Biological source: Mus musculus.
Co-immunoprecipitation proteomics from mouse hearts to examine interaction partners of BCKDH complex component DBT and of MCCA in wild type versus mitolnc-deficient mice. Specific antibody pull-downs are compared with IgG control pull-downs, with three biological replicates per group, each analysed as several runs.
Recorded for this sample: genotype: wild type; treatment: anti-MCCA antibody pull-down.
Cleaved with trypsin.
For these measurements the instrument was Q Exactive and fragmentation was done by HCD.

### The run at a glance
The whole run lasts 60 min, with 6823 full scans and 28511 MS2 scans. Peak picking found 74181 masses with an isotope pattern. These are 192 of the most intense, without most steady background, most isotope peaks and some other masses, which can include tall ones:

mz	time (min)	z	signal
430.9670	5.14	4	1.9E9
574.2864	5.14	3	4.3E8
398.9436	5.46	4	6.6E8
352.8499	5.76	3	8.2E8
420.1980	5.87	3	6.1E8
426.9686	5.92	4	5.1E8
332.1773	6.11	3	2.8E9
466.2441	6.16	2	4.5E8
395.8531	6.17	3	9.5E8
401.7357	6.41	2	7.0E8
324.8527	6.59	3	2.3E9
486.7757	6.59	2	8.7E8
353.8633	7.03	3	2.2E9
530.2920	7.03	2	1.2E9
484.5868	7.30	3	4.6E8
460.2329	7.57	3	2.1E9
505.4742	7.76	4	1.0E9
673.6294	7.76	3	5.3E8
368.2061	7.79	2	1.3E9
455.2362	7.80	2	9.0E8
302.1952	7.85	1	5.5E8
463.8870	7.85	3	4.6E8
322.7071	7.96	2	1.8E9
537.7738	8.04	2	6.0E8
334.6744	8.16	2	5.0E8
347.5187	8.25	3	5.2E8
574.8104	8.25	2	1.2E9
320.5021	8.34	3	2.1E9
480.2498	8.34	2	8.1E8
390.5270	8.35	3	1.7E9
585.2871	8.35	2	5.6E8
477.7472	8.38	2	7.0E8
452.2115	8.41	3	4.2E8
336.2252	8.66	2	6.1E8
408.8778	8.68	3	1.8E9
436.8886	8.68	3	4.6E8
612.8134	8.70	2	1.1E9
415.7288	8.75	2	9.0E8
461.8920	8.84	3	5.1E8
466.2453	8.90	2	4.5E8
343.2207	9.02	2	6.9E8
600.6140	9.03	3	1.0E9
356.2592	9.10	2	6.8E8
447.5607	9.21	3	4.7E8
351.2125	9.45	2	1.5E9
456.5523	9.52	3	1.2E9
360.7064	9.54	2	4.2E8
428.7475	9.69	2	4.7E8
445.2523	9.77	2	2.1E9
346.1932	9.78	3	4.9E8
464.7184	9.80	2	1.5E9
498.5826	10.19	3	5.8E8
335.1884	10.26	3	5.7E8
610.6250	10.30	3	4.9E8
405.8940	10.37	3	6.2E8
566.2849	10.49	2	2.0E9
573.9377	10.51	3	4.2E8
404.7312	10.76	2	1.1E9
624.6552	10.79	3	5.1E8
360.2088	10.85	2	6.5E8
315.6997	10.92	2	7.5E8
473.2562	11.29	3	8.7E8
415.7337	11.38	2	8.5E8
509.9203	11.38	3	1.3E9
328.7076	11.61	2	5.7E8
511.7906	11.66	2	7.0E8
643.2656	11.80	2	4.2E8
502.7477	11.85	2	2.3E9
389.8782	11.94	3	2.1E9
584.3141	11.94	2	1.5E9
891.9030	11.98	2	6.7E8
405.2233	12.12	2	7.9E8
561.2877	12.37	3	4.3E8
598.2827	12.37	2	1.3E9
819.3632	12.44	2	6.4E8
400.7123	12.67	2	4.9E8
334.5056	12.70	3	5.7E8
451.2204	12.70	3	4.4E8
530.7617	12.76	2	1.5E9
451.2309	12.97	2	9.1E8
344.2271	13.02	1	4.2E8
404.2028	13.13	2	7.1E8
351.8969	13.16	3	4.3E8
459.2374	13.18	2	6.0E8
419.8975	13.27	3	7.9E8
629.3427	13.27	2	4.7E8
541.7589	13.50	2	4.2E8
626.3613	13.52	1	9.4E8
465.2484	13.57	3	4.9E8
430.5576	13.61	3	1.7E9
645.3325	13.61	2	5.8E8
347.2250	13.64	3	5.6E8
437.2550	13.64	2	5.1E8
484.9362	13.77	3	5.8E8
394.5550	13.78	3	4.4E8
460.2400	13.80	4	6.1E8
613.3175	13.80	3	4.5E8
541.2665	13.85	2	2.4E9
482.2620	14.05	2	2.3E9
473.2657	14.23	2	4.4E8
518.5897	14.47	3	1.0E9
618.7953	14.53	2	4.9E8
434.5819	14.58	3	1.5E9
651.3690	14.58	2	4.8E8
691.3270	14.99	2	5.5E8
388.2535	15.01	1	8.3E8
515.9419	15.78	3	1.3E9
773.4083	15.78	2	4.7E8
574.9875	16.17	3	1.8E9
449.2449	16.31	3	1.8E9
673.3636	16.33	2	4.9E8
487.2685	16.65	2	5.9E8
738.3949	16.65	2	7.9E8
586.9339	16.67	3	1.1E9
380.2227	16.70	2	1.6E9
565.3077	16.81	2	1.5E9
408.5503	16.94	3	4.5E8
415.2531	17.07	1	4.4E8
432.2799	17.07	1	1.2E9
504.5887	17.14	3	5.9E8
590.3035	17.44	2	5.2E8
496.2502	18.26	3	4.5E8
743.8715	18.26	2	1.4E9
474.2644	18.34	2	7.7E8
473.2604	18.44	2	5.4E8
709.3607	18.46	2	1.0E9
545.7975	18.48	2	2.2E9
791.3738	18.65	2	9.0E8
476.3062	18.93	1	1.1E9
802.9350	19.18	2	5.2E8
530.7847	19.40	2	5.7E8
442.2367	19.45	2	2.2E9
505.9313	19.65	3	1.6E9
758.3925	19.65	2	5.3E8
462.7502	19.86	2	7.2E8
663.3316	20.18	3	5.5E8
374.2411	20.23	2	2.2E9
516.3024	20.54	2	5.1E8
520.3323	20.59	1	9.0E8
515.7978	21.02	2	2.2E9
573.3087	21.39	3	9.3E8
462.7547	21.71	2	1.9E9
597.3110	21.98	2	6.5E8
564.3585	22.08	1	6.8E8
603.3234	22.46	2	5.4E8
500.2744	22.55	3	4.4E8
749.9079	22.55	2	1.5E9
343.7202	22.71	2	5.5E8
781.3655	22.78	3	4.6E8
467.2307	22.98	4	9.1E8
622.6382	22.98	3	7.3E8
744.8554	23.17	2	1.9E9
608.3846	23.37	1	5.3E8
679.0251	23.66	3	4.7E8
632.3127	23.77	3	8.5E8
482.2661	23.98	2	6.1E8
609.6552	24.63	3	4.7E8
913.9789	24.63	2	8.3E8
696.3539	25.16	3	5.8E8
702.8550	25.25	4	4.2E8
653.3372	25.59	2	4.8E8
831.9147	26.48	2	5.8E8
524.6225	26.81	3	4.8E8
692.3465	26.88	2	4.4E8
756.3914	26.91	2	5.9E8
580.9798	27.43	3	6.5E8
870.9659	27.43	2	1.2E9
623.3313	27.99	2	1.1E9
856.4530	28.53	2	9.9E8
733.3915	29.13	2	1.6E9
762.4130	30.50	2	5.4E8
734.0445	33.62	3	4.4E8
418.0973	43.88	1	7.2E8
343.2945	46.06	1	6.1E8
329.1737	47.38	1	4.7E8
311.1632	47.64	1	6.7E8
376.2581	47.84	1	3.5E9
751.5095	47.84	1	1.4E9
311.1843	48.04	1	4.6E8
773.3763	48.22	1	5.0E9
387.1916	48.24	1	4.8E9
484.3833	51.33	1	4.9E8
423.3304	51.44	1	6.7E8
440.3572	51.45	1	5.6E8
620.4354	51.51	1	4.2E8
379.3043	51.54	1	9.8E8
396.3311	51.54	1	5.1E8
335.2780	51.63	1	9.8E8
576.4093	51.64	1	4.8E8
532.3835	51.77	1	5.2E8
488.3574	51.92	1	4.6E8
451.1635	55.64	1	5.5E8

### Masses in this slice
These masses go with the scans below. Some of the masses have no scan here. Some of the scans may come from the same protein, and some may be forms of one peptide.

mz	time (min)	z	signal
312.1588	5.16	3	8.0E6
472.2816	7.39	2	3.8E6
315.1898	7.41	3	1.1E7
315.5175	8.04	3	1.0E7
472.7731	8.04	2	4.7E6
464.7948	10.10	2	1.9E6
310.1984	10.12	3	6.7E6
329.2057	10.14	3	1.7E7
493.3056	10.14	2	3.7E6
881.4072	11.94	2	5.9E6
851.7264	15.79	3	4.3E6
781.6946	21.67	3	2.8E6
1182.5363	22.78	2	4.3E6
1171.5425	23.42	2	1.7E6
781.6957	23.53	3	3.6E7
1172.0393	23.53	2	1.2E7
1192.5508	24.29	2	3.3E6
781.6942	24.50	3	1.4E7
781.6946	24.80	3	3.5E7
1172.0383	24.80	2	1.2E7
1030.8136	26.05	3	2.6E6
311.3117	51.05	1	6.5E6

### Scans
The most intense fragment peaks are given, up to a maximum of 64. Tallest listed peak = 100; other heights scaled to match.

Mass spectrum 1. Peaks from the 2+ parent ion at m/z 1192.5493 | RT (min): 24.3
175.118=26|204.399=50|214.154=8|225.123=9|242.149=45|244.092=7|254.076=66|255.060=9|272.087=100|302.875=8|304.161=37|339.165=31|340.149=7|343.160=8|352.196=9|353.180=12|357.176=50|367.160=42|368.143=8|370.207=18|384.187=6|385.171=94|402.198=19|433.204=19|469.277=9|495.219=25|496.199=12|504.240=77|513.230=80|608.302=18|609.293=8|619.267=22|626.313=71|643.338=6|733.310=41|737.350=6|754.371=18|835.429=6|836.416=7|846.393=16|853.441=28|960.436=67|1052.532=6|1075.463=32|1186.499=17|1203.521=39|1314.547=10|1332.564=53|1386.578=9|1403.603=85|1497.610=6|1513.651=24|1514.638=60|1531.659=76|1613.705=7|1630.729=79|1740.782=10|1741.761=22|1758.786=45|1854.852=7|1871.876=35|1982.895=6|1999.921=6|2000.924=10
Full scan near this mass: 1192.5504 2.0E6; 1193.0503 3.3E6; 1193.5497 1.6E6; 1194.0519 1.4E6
Match: unknown

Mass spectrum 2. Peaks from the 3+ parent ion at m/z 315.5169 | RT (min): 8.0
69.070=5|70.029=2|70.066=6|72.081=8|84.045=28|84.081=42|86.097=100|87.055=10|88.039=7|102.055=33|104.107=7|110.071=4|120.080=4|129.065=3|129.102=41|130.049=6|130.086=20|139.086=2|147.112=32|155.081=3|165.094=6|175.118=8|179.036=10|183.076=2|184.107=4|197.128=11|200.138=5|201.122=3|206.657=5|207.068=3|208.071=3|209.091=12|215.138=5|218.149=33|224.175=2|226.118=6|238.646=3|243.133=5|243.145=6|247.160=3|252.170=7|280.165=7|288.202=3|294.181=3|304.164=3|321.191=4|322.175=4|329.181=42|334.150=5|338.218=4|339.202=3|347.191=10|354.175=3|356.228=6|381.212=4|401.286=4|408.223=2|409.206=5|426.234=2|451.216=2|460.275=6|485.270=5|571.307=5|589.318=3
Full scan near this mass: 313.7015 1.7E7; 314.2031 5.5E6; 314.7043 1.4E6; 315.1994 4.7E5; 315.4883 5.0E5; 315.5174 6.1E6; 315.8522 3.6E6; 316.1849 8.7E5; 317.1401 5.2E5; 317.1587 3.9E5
Match: NKIQ(+0.98)LEAK (very high)
From: Myosin-6 (Myh6, Q02566) (or a close relative)
Fragment ions: imm(L/I) at 86.097 | y(3)-H2O at 329.181 | imm(K-NH3) at 84.081 | y(1)-H2O at 129.102 | y(2) at 218.149 | imm(E) at 102.055 | y(1) at 147.112 | imm(E-H2O) at 84.045 | y(1)-NH3 at 130.086 | y(3) at 347.191 | a(1) at 87.055 | b(3) at 356.228 | b(2)-NH3 at 226.118 | b(2) at 243.145 | y(4) at 460.275 | y(3)-H2O++ at 165.094 | b(4) at 485.270 | y(2)-H2O at 200.138 | internal IQ(+0.98)-CO at 215.138 | internal IQ(+0.98) at 243.133 | y(5)-H2O at 571.307 | b(3)-H2O at 338.218 | y(5) at 589.318 | b(3)-NH3 at 339.202 | y(2)-NH3 at 201.122

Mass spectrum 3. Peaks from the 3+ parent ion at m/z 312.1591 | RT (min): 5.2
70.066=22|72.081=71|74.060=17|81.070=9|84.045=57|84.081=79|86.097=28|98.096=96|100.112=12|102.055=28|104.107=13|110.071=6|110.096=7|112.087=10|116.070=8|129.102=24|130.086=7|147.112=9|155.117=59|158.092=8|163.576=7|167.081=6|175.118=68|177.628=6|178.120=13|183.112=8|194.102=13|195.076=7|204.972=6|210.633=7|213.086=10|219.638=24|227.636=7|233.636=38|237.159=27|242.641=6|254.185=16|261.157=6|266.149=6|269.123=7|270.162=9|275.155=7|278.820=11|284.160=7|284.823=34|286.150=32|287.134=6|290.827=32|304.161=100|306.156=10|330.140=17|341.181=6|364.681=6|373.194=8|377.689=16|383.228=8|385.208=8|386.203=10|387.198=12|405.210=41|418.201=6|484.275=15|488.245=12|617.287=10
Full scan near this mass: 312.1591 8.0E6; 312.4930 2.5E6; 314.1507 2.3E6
Match: (+26.02)-VKEM(+15.99)TER (moderate)
From: Myosin-6 (Myh6, Q02566) (or a close relative), if the peptide is right
Fragment ions: y(2) at 304.161 | a(1) at 98.096 | imm(K-NH3) at 84.081 | imm(V) at 72.081 | y(1) at 175.118 | imm(E-H2O) at 84.045 | y(3) at 405.210 | y(2)-H2O at 286.150 | prec-CH4SO+++ at 290.827 | imm(E) at 102.055 | b(2)-NH3 at 237.159 | imm(T) at 74.060 | b(2) at 254.185 | y(3)-H2O++ at 194.102 | y(4)-CH4SO at 488.245 | y(3)-H2O at 387.198 | y(5)-CH4SO at 617.287 | imm(R-NH3) at 112.087 | prec-H2O+++ at 306.156 | b(3)-H2O++ at 183.112 | b(3) at 383.228 | y(1)-NH3 at 158.092 | y(2)-NH3 at 287.134

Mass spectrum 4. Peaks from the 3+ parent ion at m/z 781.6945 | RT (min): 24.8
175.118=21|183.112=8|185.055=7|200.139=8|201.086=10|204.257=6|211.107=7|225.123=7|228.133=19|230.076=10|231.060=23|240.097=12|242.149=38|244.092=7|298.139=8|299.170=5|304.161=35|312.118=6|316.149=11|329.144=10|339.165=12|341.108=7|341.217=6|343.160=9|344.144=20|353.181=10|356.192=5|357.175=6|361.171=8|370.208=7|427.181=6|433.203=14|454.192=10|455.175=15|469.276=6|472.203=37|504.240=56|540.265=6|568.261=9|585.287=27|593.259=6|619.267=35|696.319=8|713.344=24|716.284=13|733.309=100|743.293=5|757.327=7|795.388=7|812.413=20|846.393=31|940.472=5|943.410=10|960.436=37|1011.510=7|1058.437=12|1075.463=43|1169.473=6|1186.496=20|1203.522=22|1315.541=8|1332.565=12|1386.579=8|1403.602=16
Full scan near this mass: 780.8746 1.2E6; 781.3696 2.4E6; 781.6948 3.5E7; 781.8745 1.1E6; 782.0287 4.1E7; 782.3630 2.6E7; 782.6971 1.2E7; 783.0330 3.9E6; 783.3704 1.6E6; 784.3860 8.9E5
Match: N(+0.98)DLQLQVQAEQDNLNDAEER (low) / NDLQ(+0.98)LQVQAEQDNLNDAEER (very low)
Positional isomers that this scan does not fully resolve.
From: Myosin-6 (Myh6, Q02566)
Fragment ions for the leading candidate: y(6) at 733.309 | y(4) at 504.240 | y(9) at 1075.463 | internal LQ at 242.149 | y(8) at 960.436 | b(4) at 472.203 | y(5) at 619.267 | y(2) at 304.161 | y(7) at 846.393 | b(5) at 585.287 | b(6) at 713.344 | b(2) at 231.060 | y(10) at 1203.522 | y(1) at 175.118 | b(7) at 812.413 | y(10)-NH3 at 1186.496 | b(3) at 344.144 | internal QV at 228.133 | y(12) at 1403.602 | b(4)-NH3 at 455.175 | y(3) at 433.203 | y(6)-NH3 at 716.284 | y(11) at 1332.565 | y(9)-NH3 at 1058.437 | a(3) at 316.149 | b(4)-H2O at 454.192 | internal QAE at 329.144 | internal AE at 201.086 | y(8)-NH3 at 943.410 | internal DN at 230.076 | b(5)-NH3 at 568.261 | internal DNL at 343.160 | internal QV-CO at 200.139 | y(12)-NH3 at 1386.579 | b(6)-NH3 at 696.319 | y(11)-NH3 at 1315.541 | internal QD at 244.092 | internal QLQ at 370.208 | b(7)-NH3 at 795.388 | b(9) at 1011.510 | y(13)-H2O++ at 757.327 | internal QLQV at 469.276 | y(10)-H2O++ at 593.259 | internal LQV at 341.217 | internal DLQ at 357.175 | internal VQA at 299.170 | b(8) at 940.472 | internal QVQ at 356.192

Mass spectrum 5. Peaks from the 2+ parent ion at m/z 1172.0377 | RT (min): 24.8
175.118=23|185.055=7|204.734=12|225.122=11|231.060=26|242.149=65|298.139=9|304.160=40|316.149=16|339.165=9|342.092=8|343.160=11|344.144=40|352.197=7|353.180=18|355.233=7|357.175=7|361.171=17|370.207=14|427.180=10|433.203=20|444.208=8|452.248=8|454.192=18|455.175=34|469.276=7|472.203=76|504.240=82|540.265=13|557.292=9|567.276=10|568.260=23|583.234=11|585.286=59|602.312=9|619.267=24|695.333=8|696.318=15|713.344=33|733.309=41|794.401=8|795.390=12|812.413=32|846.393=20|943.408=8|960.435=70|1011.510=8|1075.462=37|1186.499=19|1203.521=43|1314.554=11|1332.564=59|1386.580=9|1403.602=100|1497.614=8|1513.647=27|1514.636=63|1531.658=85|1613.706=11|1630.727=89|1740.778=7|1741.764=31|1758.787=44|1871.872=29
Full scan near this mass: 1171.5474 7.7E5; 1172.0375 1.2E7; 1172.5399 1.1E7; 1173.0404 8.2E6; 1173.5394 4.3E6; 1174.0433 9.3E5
Match: N(+0.98)DLQLQVQAEQDNLNDAEER (high)
From: Myosin-6 (Myh6, Q02566)
Fragment ions: y(12) at 1403.602 | y(14) at 1630.727 | y(13) at 1531.658 | y(4) at 504.240 | b(4) at 472.203 | y(8) at 960.435 | internal LQ at 242.149 | y(13)-NH3 at 1514.636 | y(11) at 1332.564 | b(5) at 585.286 | y(15) at 1758.787 | y(10) at 1203.521 | y(6) at 733.309 | b(3) at 344.144 | y(2) at 304.160 | y(9) at 1075.462 | b(4)-NH3 at 455.175 | b(6) at 713.344 | b(7) at 812.413 | y(15)-NH3 at 1741.764 | y(16) at 1871.872 | y(13)-H2O at 1513.647 | b(2) at 231.060 | y(5) at 619.267 | b(5)-NH3 at 568.260 | y(1) at 175.118 | y(7) at 846.393 | y(3) at 433.203 | y(10)-NH3 at 1186.499 | b(4)-H2O at 454.192 | a(3) at 316.149 | b(6)-NH3 at 696.318 | internal QLQ at 370.207 | b(7)-NH3 at 795.390 | internal DNL at 343.160 | y(11)-H2O at 1314.554 | y(14)-NH3 at 1613.706 | b(5)-H2O at 567.276 | a(5) at 557.292 | y(12)-NH3 at 1386.580 | y(8)-NH3 at 943.408 | b(7)-H2O at 794.401 | b(9) at 1011.510 | b(6)-H2O at 695.333 | a(4) at 444.208 | y(15)-H2O at 1740.778 | internal LQL at 355.233 | internal DLQ at 357.175 | internal QLQV at 469.276

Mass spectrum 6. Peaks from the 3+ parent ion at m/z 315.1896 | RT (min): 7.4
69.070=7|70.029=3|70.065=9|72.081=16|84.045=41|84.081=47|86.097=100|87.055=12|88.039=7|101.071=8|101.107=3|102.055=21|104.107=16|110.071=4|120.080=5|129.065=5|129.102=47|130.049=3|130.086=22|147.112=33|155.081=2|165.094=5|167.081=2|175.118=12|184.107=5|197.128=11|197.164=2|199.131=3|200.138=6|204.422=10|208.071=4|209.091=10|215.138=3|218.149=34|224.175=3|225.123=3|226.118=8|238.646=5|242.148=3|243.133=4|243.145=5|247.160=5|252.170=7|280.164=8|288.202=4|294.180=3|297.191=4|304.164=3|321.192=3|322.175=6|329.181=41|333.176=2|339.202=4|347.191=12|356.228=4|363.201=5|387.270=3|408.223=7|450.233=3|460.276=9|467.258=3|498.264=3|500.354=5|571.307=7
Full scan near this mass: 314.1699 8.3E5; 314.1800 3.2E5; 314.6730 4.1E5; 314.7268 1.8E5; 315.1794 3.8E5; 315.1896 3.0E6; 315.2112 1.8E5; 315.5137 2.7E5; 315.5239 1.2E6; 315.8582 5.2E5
Compared with scan 2, this peptide measures about 0.98 Da lighter. Shared peaks include scan 2's b(2), b(3), y(1), y(2), y(3) and y(4).
Match: NKIQLEAK (very high)
From: Myosin-6 (Myh6, Q02566) (or a close relative)
Fragment ions: imm(L/I) at 86.097 | imm(K-NH3) at 84.081 | y(1)-H2O at 129.102 | imm(E-H2O) at 84.045 | y(3)-H2O at 329.181 | y(2) at 218.149 | y(1) at 147.112 | y(1)-NH3 at 130.086 | imm(E) at 102.055 | y(3) at 347.191 | a(1) at 87.055 | y(4) at 460.276 | imm(Q) at 101.071 | b(2)-NH3 at 226.118 | y(5)-NH3 at 571.307 | y(2)-H2O at 200.138 | b(2) at 243.145 | y(3)-H2O++ at 165.094 | b(3) at 356.228 | b(3)-NH3 at 339.202 | internal LE at 243.133 | internal IQ at 242.148 | internal LE-CO at 215.138 | internal LE-H2O at 225.123 | imm(K) at 101.107 | b(4)-NH3 at 467.258

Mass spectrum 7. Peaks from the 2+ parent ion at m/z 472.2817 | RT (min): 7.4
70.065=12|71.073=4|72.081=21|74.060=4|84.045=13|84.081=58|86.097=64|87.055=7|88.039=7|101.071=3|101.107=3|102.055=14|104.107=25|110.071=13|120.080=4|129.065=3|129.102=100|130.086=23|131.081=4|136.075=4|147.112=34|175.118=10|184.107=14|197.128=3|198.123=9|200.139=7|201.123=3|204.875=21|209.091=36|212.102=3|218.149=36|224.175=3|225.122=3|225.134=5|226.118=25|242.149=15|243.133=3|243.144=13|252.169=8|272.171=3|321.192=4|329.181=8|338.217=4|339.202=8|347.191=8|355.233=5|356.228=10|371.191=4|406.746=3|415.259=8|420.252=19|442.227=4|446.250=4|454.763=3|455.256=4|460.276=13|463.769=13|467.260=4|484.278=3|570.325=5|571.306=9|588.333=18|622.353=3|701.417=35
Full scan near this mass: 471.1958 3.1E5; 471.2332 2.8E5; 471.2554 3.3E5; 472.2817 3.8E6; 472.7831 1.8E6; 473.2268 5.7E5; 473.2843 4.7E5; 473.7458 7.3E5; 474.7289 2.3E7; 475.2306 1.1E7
Same neutral mass as scan 6, in a different charge state and at about the same time. Shared peaks include that scan's b(2), b(3), y(1), y(2), y(3) and y(4).
Match: NKIQLEAK (very high)
From: Myosin-6 (Myh6, Q02566) (or a close relative)
Fragment ions: y(1)-H2O at 129.102 | imm(L/I) at 86.097 | imm(K-NH3) at 84.081 | y(2) at 218.149 | y(6) at 701.417 | y(1) at 147.112 | b(2)-NH3 at 226.118 | y(1)-NH3 at 130.086 | y(5) at 588.333 | internal IQ at 242.149 | imm(E) at 102.055 | prec-NH3++ at 463.769 | y(4) at 460.276 | b(2) at 243.144 | imm(E-H2O) at 84.045 | b(3) at 356.228 | y(5)-NH3 at 571.306 | y(3)-H2O at 329.181 | y(7)++ at 415.259 | y(3) at 347.191 | b(3)-NH3 at 339.202 | a(1) at 87.055 | y(2)-H2O at 200.139 | y(5)-H2O at 570.325 | internal IQL at 355.233 | b(2)-H2O at 225.134 | internal QLE at 371.191 | b(3)-H2O at 338.217 | internal QLEA at 442.227 | b(4)-NH3 at 467.260 | internal IQLE at 484.278 | imm(K) at 101.107 | imm(Q) at 101.071 | y(2)-NH3 at 201.123 | internal LE at 243.133 | internal LE-H2O at 225.122 | y(7)-NH3++ at 406.746

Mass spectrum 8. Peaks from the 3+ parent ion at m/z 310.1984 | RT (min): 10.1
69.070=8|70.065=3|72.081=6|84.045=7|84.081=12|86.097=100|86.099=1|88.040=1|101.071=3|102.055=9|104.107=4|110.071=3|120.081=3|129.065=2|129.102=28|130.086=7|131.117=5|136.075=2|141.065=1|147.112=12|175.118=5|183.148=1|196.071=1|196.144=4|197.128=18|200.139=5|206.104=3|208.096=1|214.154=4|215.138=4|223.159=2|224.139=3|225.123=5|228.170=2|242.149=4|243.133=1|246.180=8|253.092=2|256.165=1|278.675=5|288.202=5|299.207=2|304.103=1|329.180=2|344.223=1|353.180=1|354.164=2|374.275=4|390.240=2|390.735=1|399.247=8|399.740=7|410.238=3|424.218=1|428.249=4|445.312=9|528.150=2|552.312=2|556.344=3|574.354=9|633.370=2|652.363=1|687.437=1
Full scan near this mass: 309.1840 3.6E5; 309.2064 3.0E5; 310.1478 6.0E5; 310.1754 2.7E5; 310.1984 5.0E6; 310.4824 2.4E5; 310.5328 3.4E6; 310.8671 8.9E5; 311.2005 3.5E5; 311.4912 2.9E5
Match: IQLEAKVK (very high)
From: Myosin-6 (Myh6, Q02566) (or a close relative)
Fragment ions: imm(L/I) at 86.097 | y(1)-H2O at 129.102 | imm(K-NH3) at 84.081 | y(1) at 147.112 | y(4) at 445.312 | imm(E) at 102.055 | y(5) at 574.354 | y(7)-H2O++ at 399.247 | y(2) at 246.180 | y(1)-NH3 at 130.086 | imm(E-H2O) at 84.045 | y(7)-NH3++ at 399.740 | imm(V) at 72.081 | internal AK at 200.139 | b(2)-NH3 at 225.123 | y(5)-H2O++ at 278.675 | b(2) at 242.149 | a(2) at 214.154 | internal LE-CO at 215.138 | internal EAKV at 428.249 | y(3) at 374.275 | y(5)-H2O at 556.344 | imm(Q) at 101.071 | b(2)-H2O at 224.139 | y(2)-H2O at 228.170 | y(4)++ at 223.159 | internal AKV at 299.207 | internal EAK at 329.180 | y(6)++ at 344.223 | internal LE at 243.133 | y(6) at 687.437

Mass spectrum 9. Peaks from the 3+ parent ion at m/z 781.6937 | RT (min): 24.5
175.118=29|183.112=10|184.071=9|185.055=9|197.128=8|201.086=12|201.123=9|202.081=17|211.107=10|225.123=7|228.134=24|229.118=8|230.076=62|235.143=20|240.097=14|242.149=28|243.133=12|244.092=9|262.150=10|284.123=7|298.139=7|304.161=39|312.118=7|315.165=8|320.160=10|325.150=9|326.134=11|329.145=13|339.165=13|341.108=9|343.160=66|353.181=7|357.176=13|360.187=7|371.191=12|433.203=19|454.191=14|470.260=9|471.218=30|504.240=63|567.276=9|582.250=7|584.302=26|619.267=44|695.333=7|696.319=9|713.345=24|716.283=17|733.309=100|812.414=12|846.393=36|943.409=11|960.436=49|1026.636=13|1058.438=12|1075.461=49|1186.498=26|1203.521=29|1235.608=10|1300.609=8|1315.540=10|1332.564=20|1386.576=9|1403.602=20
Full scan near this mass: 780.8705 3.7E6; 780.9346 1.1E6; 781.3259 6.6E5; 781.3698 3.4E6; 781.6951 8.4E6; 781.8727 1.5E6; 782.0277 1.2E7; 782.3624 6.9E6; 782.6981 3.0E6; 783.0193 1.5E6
Same neutral mass as scan 5, at another charge and at about the same time. A modification may sit on another residue here, which would move the fragments between the two sites. Recurring here: scan 5's y(5), y(6), y(7), y(8), y(9), y(10), y(11) and y(12).
Match: NDLQLQ(+0.98)VQAEQDNLNDAEER (very high)
From: Myosin-6 (Myh6, Q02566)
Fragment ions: y(6) at 733.309 | b(3) at 343.160 | y(4) at 504.240 | b(2) at 230.076 | y(9) at 1075.461 | y(8) at 960.436 | y(5) at 619.267 | y(2) at 304.161 | y(7) at 846.393 | b(4) at 471.218 | y(1) at 175.118 | y(10) at 1203.521 | internal LQ at 242.149 | y(10)-NH3 at 1186.498 | b(5) at 584.302 | internal VQ at 228.134 | b(6) at 713.345 | y(11) at 1332.564 | y(12) at 1403.602 | y(3) at 433.203 | a(2) at 202.081 | y(6)-NH3 at 716.283 | b(4)-NH3 at 454.191 | internal QAE at 329.145 | internal DLQ at 357.176 | internal LQ(+0.98) at 243.133 | internal QLQ(+0.98) at 371.191 | y(9)-NH3 at 1058.438 | internal AE at 201.086 | b(7) at 812.414 | y(8)-NH3 at 943.409 | b(3)-NH3 at 326.134 | y(11)-NH3 at 1315.540 | internal QD at 244.092 | b(5)-NH3 at 567.276 | b(3)-H2O at 325.150 | y(12)-NH3 at 1386.576 | internal DLQL at 470.260 | b(6)-NH3 at 696.319 | internal DL-CO at 201.123 | a(3) at 315.165 | internal DL at 229.118 | b(6)-H2O at 695.333

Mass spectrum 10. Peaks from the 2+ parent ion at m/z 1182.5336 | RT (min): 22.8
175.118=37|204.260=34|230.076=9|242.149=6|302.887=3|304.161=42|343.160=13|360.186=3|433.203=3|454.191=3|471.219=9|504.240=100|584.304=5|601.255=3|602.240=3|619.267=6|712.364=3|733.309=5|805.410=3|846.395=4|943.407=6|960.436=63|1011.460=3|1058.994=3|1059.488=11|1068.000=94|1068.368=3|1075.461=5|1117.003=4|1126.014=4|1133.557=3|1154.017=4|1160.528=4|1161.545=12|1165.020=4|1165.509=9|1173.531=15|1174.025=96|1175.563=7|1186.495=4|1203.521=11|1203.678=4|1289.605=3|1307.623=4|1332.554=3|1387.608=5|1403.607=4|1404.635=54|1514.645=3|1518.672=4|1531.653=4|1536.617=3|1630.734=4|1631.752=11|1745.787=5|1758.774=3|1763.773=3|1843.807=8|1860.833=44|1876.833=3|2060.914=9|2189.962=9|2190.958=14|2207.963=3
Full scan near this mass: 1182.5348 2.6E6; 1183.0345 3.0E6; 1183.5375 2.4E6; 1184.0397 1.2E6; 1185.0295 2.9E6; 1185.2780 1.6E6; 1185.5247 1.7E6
Match: unknown

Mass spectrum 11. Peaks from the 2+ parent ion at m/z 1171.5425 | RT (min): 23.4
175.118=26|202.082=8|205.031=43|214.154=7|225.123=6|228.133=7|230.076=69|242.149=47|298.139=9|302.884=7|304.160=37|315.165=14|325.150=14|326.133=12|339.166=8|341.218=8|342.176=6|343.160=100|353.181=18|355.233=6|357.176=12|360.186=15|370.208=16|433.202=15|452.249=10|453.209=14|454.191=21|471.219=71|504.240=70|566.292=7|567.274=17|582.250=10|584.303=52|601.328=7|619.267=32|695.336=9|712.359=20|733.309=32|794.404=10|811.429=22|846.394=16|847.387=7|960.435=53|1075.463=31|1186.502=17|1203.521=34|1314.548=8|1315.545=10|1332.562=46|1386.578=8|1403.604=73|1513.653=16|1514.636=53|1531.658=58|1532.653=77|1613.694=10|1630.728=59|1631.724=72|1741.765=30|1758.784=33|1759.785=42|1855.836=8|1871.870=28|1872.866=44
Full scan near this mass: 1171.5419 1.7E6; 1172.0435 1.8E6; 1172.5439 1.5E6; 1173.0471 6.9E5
Against scan 9, this peptide measures about 0.99 Da lighter. Recurring here: that scan's y(5), y(6), y(7), y(8), y(9), y(10), y(11) and y(12). Shifted by that mass: that scan's b(6) to 712.359, b(7) to 811.429.
Match: NDLQLQVQAEQDNLNDAEER (very high)
From: Myosin-6 (Myh6, Q02566)
Fragment ions: b(3) at 343.160 | y(13) 13C at 1532.653 | y(12) at 1403.604 | y(14) 13C at 1631.724 | b(4) at 471.219 | y(4) at 504.240 | b(2) at 230.076 | y(14) at 1630.728 | y(13) at 1531.658 | y(13)-NH3 at 1514.636 | y(8) at 960.435 | b(5) at 584.303 | internal LQ at 242.149 | y(11) at 1332.562 | y(16) 13C at 1872.866 | y(15) 13C at 1759.785 | y(2) at 304.160 | y(10) at 1203.521 | y(15) at 1758.784 | y(6) at 733.309 | y(5) at 619.267 | y(9) at 1075.463 | y(15)-NH3 at 1741.765 | y(16) at 1871.870 | y(1) at 175.118 | b(7) at 811.429 | b(4)-NH3 at 454.191 | b(6) at 712.359 | b(5)-NH3 at 567.274 | y(10)-NH3 at 1186.502 | internal QLQ at 370.208 | y(7) at 846.394 | y(13)-H2O at 1513.653 | y(3) at 433.202 | a(3) at 315.165 | b(4)-H2O at 453.209 | b(3)-H2O at 325.150 | b(3)-NH3 at 326.133 | internal DLQ at 357.176 | y(11)-NH3 at 1315.545 | b(7)-NH3 at 794.404 | y(14)-NH3 at 1613.694 | b(6)-NH3 at 695.336 | y(11)-H2O at 1314.548 | a(2) at 202.082 | y(12)-NH3 at 1386.578 | internal LQV at 341.218 | internal QV at 228.133 | internal LQ-CO at 214.154 | b(5)-H2O at 566.292 | internal NLN at 342.176 | internal LQL at 355.233

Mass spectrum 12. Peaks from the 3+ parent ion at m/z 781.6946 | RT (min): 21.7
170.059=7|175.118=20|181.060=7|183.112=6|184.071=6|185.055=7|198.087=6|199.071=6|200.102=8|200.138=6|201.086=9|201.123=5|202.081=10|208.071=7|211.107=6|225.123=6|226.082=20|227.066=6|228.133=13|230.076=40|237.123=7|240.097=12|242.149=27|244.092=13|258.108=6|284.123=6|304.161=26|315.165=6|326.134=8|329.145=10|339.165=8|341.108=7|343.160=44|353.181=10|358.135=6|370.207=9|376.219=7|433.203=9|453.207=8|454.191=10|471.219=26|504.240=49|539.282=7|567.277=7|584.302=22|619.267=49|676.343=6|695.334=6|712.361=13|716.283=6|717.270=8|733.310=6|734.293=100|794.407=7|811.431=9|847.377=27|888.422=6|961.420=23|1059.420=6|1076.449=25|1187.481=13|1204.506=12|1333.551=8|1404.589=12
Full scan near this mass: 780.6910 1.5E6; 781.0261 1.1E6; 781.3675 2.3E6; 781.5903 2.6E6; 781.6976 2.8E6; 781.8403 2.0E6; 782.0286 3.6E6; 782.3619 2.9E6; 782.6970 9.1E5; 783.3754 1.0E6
Same neutral mass as scan 5, in a different charge state, but 3 min earlier. A modification may sit on another residue here, which would move the fragments between the two sites. Recurring here: scan 5's y(1), y(2), y(3), y(4) and y(5).
Match: NDLQLQVQAEQDNLN(+0.98)DAEER (very high)
From: Myosin-6 (Myh6, Q02566)
Fragment ions: y(6) at 734.293 | y(4) at 504.240 | y(5) at 619.267 | b(3) at 343.160 | b(2) at 230.076 | internal LQ at 242.149 | y(7) at 847.377 | y(2) at 304.161 | b(4) at 471.219 | y(9) at 1076.449 | y(8) at 961.420 | b(5) at 584.302 | y(1) at 175.118 | b(6) at 712.361 | y(10)-NH3 at 1187.481 | internal QD at 244.092 | internal QV at 228.133 | internal EQ-H2O at 240.097 | y(12) at 1404.589 | y(10) at 1204.506 | b(4)-NH3 at 454.191 | a(2) at 202.081 | internal QAE at 329.145 | y(3) at 433.203 | b(7) at 811.431 | internal QLQ at 370.207 | internal AE at 201.086 | y(6)-NH3 at 717.270 | internal QA at 200.102 | y(11) at 1333.551 | b(3)-NH3 at 326.134 | b(4)-H2O at 453.207 | b(5)-NH3 at 567.277 | b(7)-NH3 at 794.407 | y(9)-NH3 at 1059.420 | y(6)-H2O at 716.283 | internal EQ at 258.108 | internal QDN at 358.135 | a(3) at 315.165 | b(6)-NH3 at 695.334 | internal QV-CO at 200.138

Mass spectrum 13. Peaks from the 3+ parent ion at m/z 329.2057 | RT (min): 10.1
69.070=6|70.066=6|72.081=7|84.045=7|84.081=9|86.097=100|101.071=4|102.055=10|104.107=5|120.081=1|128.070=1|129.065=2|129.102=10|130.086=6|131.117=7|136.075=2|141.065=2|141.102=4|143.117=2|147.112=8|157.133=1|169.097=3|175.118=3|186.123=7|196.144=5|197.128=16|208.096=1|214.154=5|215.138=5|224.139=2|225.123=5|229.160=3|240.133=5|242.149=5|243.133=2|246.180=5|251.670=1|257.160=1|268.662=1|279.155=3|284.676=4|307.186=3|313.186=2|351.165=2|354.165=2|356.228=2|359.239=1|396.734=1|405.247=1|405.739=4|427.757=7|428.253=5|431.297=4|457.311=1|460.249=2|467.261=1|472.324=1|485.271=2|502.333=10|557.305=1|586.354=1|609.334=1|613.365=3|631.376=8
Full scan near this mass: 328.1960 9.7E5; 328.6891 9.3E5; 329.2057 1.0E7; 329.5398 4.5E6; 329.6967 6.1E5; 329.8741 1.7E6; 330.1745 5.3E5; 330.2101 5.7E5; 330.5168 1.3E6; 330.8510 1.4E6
Compared with scan 8, the neutral mass is about 57.02 Da heavier. Recurring here: that scan's b(2), y(1) and y(2). Moved by the same mass, divided by the ion's charge: that scan's y(3) to 431.297, y(4) to 502.333, y(4)++ to 251.670, y(5) to 631.376.
Match: IQLEAK(+57.02)VK (high)
From: Myosin-6 (Myh6, Q02566) (or a close relative)
Fragment ions: imm(L/I) at 86.097 | y(1)-H2O at 129.102 | y(4) at 502.333 | imm(E) at 102.055 | imm(K-NH3) at 84.081 | y(1) at 147.112 | y(5) at 631.376 | imm(E-H2O) at 84.045 | imm(V) at 72.081 | y(7)-H2O++ at 427.757 | y(1)-NH3 at 130.086 | y(2) at 246.180 | b(2) at 242.149 | b(2)-NH3 at 225.123 | internal LE-CO at 215.138 | a(2) at 214.154 | y(7)-NH3++ at 428.253 | y(3) at 431.297 | imm(Q) at 101.071 | y(5)-H2O++ at 307.186 | y(5)-H2O at 613.365 | b(2)-H2O at 224.139 | internal EAK(+57.02)V at 485.271 | internal LE at 243.133 | internal AK(+57.02)V at 356.228 | internal AK(+57.02) at 257.160 | y(4)++ at 251.670

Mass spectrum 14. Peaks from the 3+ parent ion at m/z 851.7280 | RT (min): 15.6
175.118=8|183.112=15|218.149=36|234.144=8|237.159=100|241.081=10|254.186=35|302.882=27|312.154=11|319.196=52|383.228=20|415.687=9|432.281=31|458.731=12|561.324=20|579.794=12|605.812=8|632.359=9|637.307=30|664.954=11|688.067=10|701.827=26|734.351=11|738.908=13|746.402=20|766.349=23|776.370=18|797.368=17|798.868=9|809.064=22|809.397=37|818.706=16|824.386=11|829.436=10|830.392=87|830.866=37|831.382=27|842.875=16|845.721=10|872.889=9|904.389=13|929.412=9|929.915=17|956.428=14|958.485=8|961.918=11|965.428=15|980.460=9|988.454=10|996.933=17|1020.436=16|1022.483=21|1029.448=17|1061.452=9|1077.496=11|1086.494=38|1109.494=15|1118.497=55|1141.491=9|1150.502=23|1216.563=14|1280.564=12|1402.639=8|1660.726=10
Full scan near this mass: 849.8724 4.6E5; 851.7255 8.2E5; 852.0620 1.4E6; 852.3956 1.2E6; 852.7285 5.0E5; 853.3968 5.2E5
Match: (+42.01)-VKEMTERLEDEEEM(+15.99)NAELTAK (moderate)
From: Myosin-6 (Myh6, Q02566) (or a close relative), if the peptide is right
Fragment ions: prec-CH4SO+++ at 830.392 | y(3) at 319.196 | b(13)++ at 830.866 | y(2) at 218.149 | y(4) at 432.281 | b(10)++ at 637.307 | b(11)++ at 701.827 | b(12)++ at 766.349 | y(9) at 1022.483 | y(5) at 561.324 | y(7) at 746.402 | b(16)++ at 996.933 | y(11)-CH4SO at 1216.563 | b(14)++ at 904.389 | y(11) at 1280.564 | b(9)++ at 579.794 | b(7)++ at 458.731 | b(13) at 1660.726 | y(8)-CH4SO at 829.436 | prec-H2O+++ at 845.721 | y(6) at 632.359 | b(17)++ at 1061.452 | b(11) at 1402.639 | y(9)-CH4SO at 958.485

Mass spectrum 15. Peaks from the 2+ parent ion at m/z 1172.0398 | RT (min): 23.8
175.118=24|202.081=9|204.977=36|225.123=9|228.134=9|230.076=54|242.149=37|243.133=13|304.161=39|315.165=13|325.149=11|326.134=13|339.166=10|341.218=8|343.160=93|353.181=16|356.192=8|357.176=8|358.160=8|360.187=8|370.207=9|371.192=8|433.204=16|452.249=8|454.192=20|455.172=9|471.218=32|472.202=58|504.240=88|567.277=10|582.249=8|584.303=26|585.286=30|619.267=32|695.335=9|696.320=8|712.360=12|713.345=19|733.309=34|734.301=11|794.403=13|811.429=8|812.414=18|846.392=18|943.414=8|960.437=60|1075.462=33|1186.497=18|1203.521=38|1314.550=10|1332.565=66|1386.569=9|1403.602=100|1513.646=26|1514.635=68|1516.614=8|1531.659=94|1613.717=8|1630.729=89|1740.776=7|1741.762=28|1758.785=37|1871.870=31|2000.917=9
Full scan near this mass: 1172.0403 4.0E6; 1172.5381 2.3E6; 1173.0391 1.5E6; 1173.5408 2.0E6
Same neutral mass as scan 12, in a different charge state, but 2 min later. A modification may sit on another residue here, which would move the fragments between the two sites. The peaks in common include that scan's b(2), b(3), y(1), y(2), y(3), y(4) and y(5).
Match: NDLQ(+0.98)LQVQAEQDNLNDAEER (very high)
From: Myosin-6 (Myh6, Q02566)
Fragment ions: y(12) at 1403.602 | y(13) at 1531.659 | b(3) at 343.160 | y(14) at 1630.729 | y(4) at 504.240 | y(13)-NH3 at 1514.635 | y(11) at 1332.565 | y(8) at 960.437 | b(4) at 472.202 | b(2) at 230.076 | y(2) at 304.161 | y(10) at 1203.521 | internal LQ at 242.149 | y(15) at 1758.785 | y(6) at 733.309 | y(9) at 1075.462 | internal QDNL at 471.218 | y(5) at 619.267 | y(16) at 1871.870 | b(5) at 585.286 | y(15)-NH3 at 1741.762 | y(13)-H2O at 1513.646 | y(1) at 175.118 | b(4)-H2O at 454.192 | b(6) at 713.345 | b(7) at 812.414 | y(10)-NH3 at 1186.497 | y(7) at 846.392 | y(3) at 433.204 | internal LQ(+0.98) at 243.133 | a(3) at 315.165 | b(3)-NH3 at 326.134 | b(7)-H2O at 794.403 | b(3)-H2O at 325.149 | b(5)-H2O at 567.277 | y(11)-H2O at 1314.550 | y(17) at 2000.917 | y(12)-NH3 at 1386.569 | a(2) at 202.081 | b(6)-H2O at 695.335 | b(4)-NH3 at 455.172 | internal QV at 228.134 | internal Q(+0.98)LQ at 371.192 | y(8)-NH3 at 943.414 | b(6)-NH3 at 696.320 | internal LQV at 341.218 | internal QVQ at 356.192 | internal DLQ(+0.98) at 358.160 | y(15)-H2O at 1740.776

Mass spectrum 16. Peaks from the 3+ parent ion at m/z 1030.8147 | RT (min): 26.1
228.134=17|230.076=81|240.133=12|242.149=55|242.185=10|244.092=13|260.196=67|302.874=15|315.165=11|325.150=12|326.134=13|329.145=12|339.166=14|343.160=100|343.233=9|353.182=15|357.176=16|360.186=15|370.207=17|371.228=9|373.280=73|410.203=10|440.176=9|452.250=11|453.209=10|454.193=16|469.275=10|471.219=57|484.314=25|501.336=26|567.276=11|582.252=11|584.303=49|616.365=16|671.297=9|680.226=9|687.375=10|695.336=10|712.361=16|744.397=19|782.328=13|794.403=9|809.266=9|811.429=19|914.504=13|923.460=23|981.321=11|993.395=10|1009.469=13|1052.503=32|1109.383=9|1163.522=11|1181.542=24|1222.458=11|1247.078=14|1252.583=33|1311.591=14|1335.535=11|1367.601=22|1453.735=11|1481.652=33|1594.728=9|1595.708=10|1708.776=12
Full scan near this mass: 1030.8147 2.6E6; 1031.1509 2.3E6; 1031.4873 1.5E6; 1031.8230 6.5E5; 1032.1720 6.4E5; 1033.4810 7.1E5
Compared with scan 11, this peptide measures about 748.35 Da heavier. The peaks in common include that scan's b(2), b(3), b(4), b(5), b(6) and b(7). Shifted by that mass: that scan's y(1) to 923.460 (y(7) here), y(2) to 1052.503 (y(8) here), y(3) to 1181.542 (y(9) here), y(4) to 1252.583 (y(10) here), y(5) to 1367.601 (y(11) here).
Match: NDLQLQVQAEQDNLNDAEERC(+47.98)DQLIK (high)
From: Myosin-6 (Myh6, Q02566)
Fragment ions: b(3) at 343.160 | b(2) at 230.076 | y(3) at 373.280 | y(2) at 260.196 | b(4) at 471.219 | internal LQ at 242.149 | b(5) at 584.303 | y(12) at 1481.652 | y(10) at 1252.583 | y(8) at 1052.503 | y(4) at 501.336 | y(4)-NH3 at 484.314 | y(9) at 1181.542 | y(7) at 923.460 | y(11) at 1367.601 | b(7) at 811.429 | internal QLQ at 370.207 | internal QV at 228.134 | internal DLQ at 357.176 | y(5) at 616.365 | b(4)-NH3 at 454.193 | b(6) at 712.361 | internal QD at 244.092 | b(3)-NH3 at 326.134 | y(14) at 1708.776 | internal QAE at 329.145 | b(3)-H2O at 325.150 | a(3) at 315.165 | b(5)-NH3 at 567.276 | b(6)-NH3 at 695.336 | b(4)-H2O at 453.209 | y(2)-H2O at 242.185 | internal QLQV at 469.275 | b(7)-NH3 at 794.403 | y(13) at 1594.728

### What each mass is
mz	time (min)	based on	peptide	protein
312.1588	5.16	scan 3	(+26.02)-VKEM(+15.99)TER (uncertain)	Myh6 (or a close relative), if the peptide is right
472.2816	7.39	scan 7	NKIQLEAK	Myh6 (or a close relative)
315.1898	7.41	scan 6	NKIQLEAK	Myh6 (or a close relative)
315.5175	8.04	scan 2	NKIQ(+0.98)LEAK	Myh6 (or a close relative)
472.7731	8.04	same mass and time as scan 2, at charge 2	NKIQ(+0.98)LEAK	Myh6 (or a close relative)
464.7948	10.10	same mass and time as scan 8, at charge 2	IQLEAKVK	Myh6 (or a close relative)
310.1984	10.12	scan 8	IQLEAKVK	Myh6 (or a close relative)
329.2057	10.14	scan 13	IQLEAK(+57.02)VK	Myh6 (or a close relative)
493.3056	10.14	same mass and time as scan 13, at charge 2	IQLEAK(+57.02)VK	Myh6 (or a close relative)
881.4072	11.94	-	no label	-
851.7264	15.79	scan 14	(+42.01)-VKEMTERLEDEEEM(+15.99)NAELTAK (uncertain)	Myh6 (or a close relative), if the peptide is right
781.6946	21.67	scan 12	NDLQLQVQAEQDNLN(+0.98)DAEER	Myh6
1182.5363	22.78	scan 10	no label	-
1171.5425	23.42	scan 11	NDLQLQVQAEQDNLNDAEER	Myh6
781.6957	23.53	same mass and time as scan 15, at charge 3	NDLQ(+0.98)LQVQAEQDNLNDAEER	Myh6
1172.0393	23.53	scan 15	NDLQ(+0.98)LQVQAEQDNLNDAEER	Myh6
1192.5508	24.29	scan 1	no label	-
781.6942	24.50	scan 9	NDLQLQ(+0.98)VQAEQDNLNDAEER	Myh6
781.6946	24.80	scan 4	N(+0.98)DLQLQVQAEQDNLNDAEER (site uncertain)	Myh6
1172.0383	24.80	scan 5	N(+0.98)DLQLQVQAEQDNLNDAEER	Myh6
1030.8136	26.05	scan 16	NDLQLQVQAEQDNLNDAEERC(+47.98)DQLIK	Myh6
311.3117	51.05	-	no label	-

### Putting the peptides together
- Scans 2, 4, 5, 6, 7, 8, 9, 11, 12, 13, 15 and 16: 4 peptides of Myosin-6 (Myh6, Q02566). These scans cover residues 887-922 of its 1938 residues. 2 of the peptides could also come from a close relative. Scans 3 and 14 may belong here too.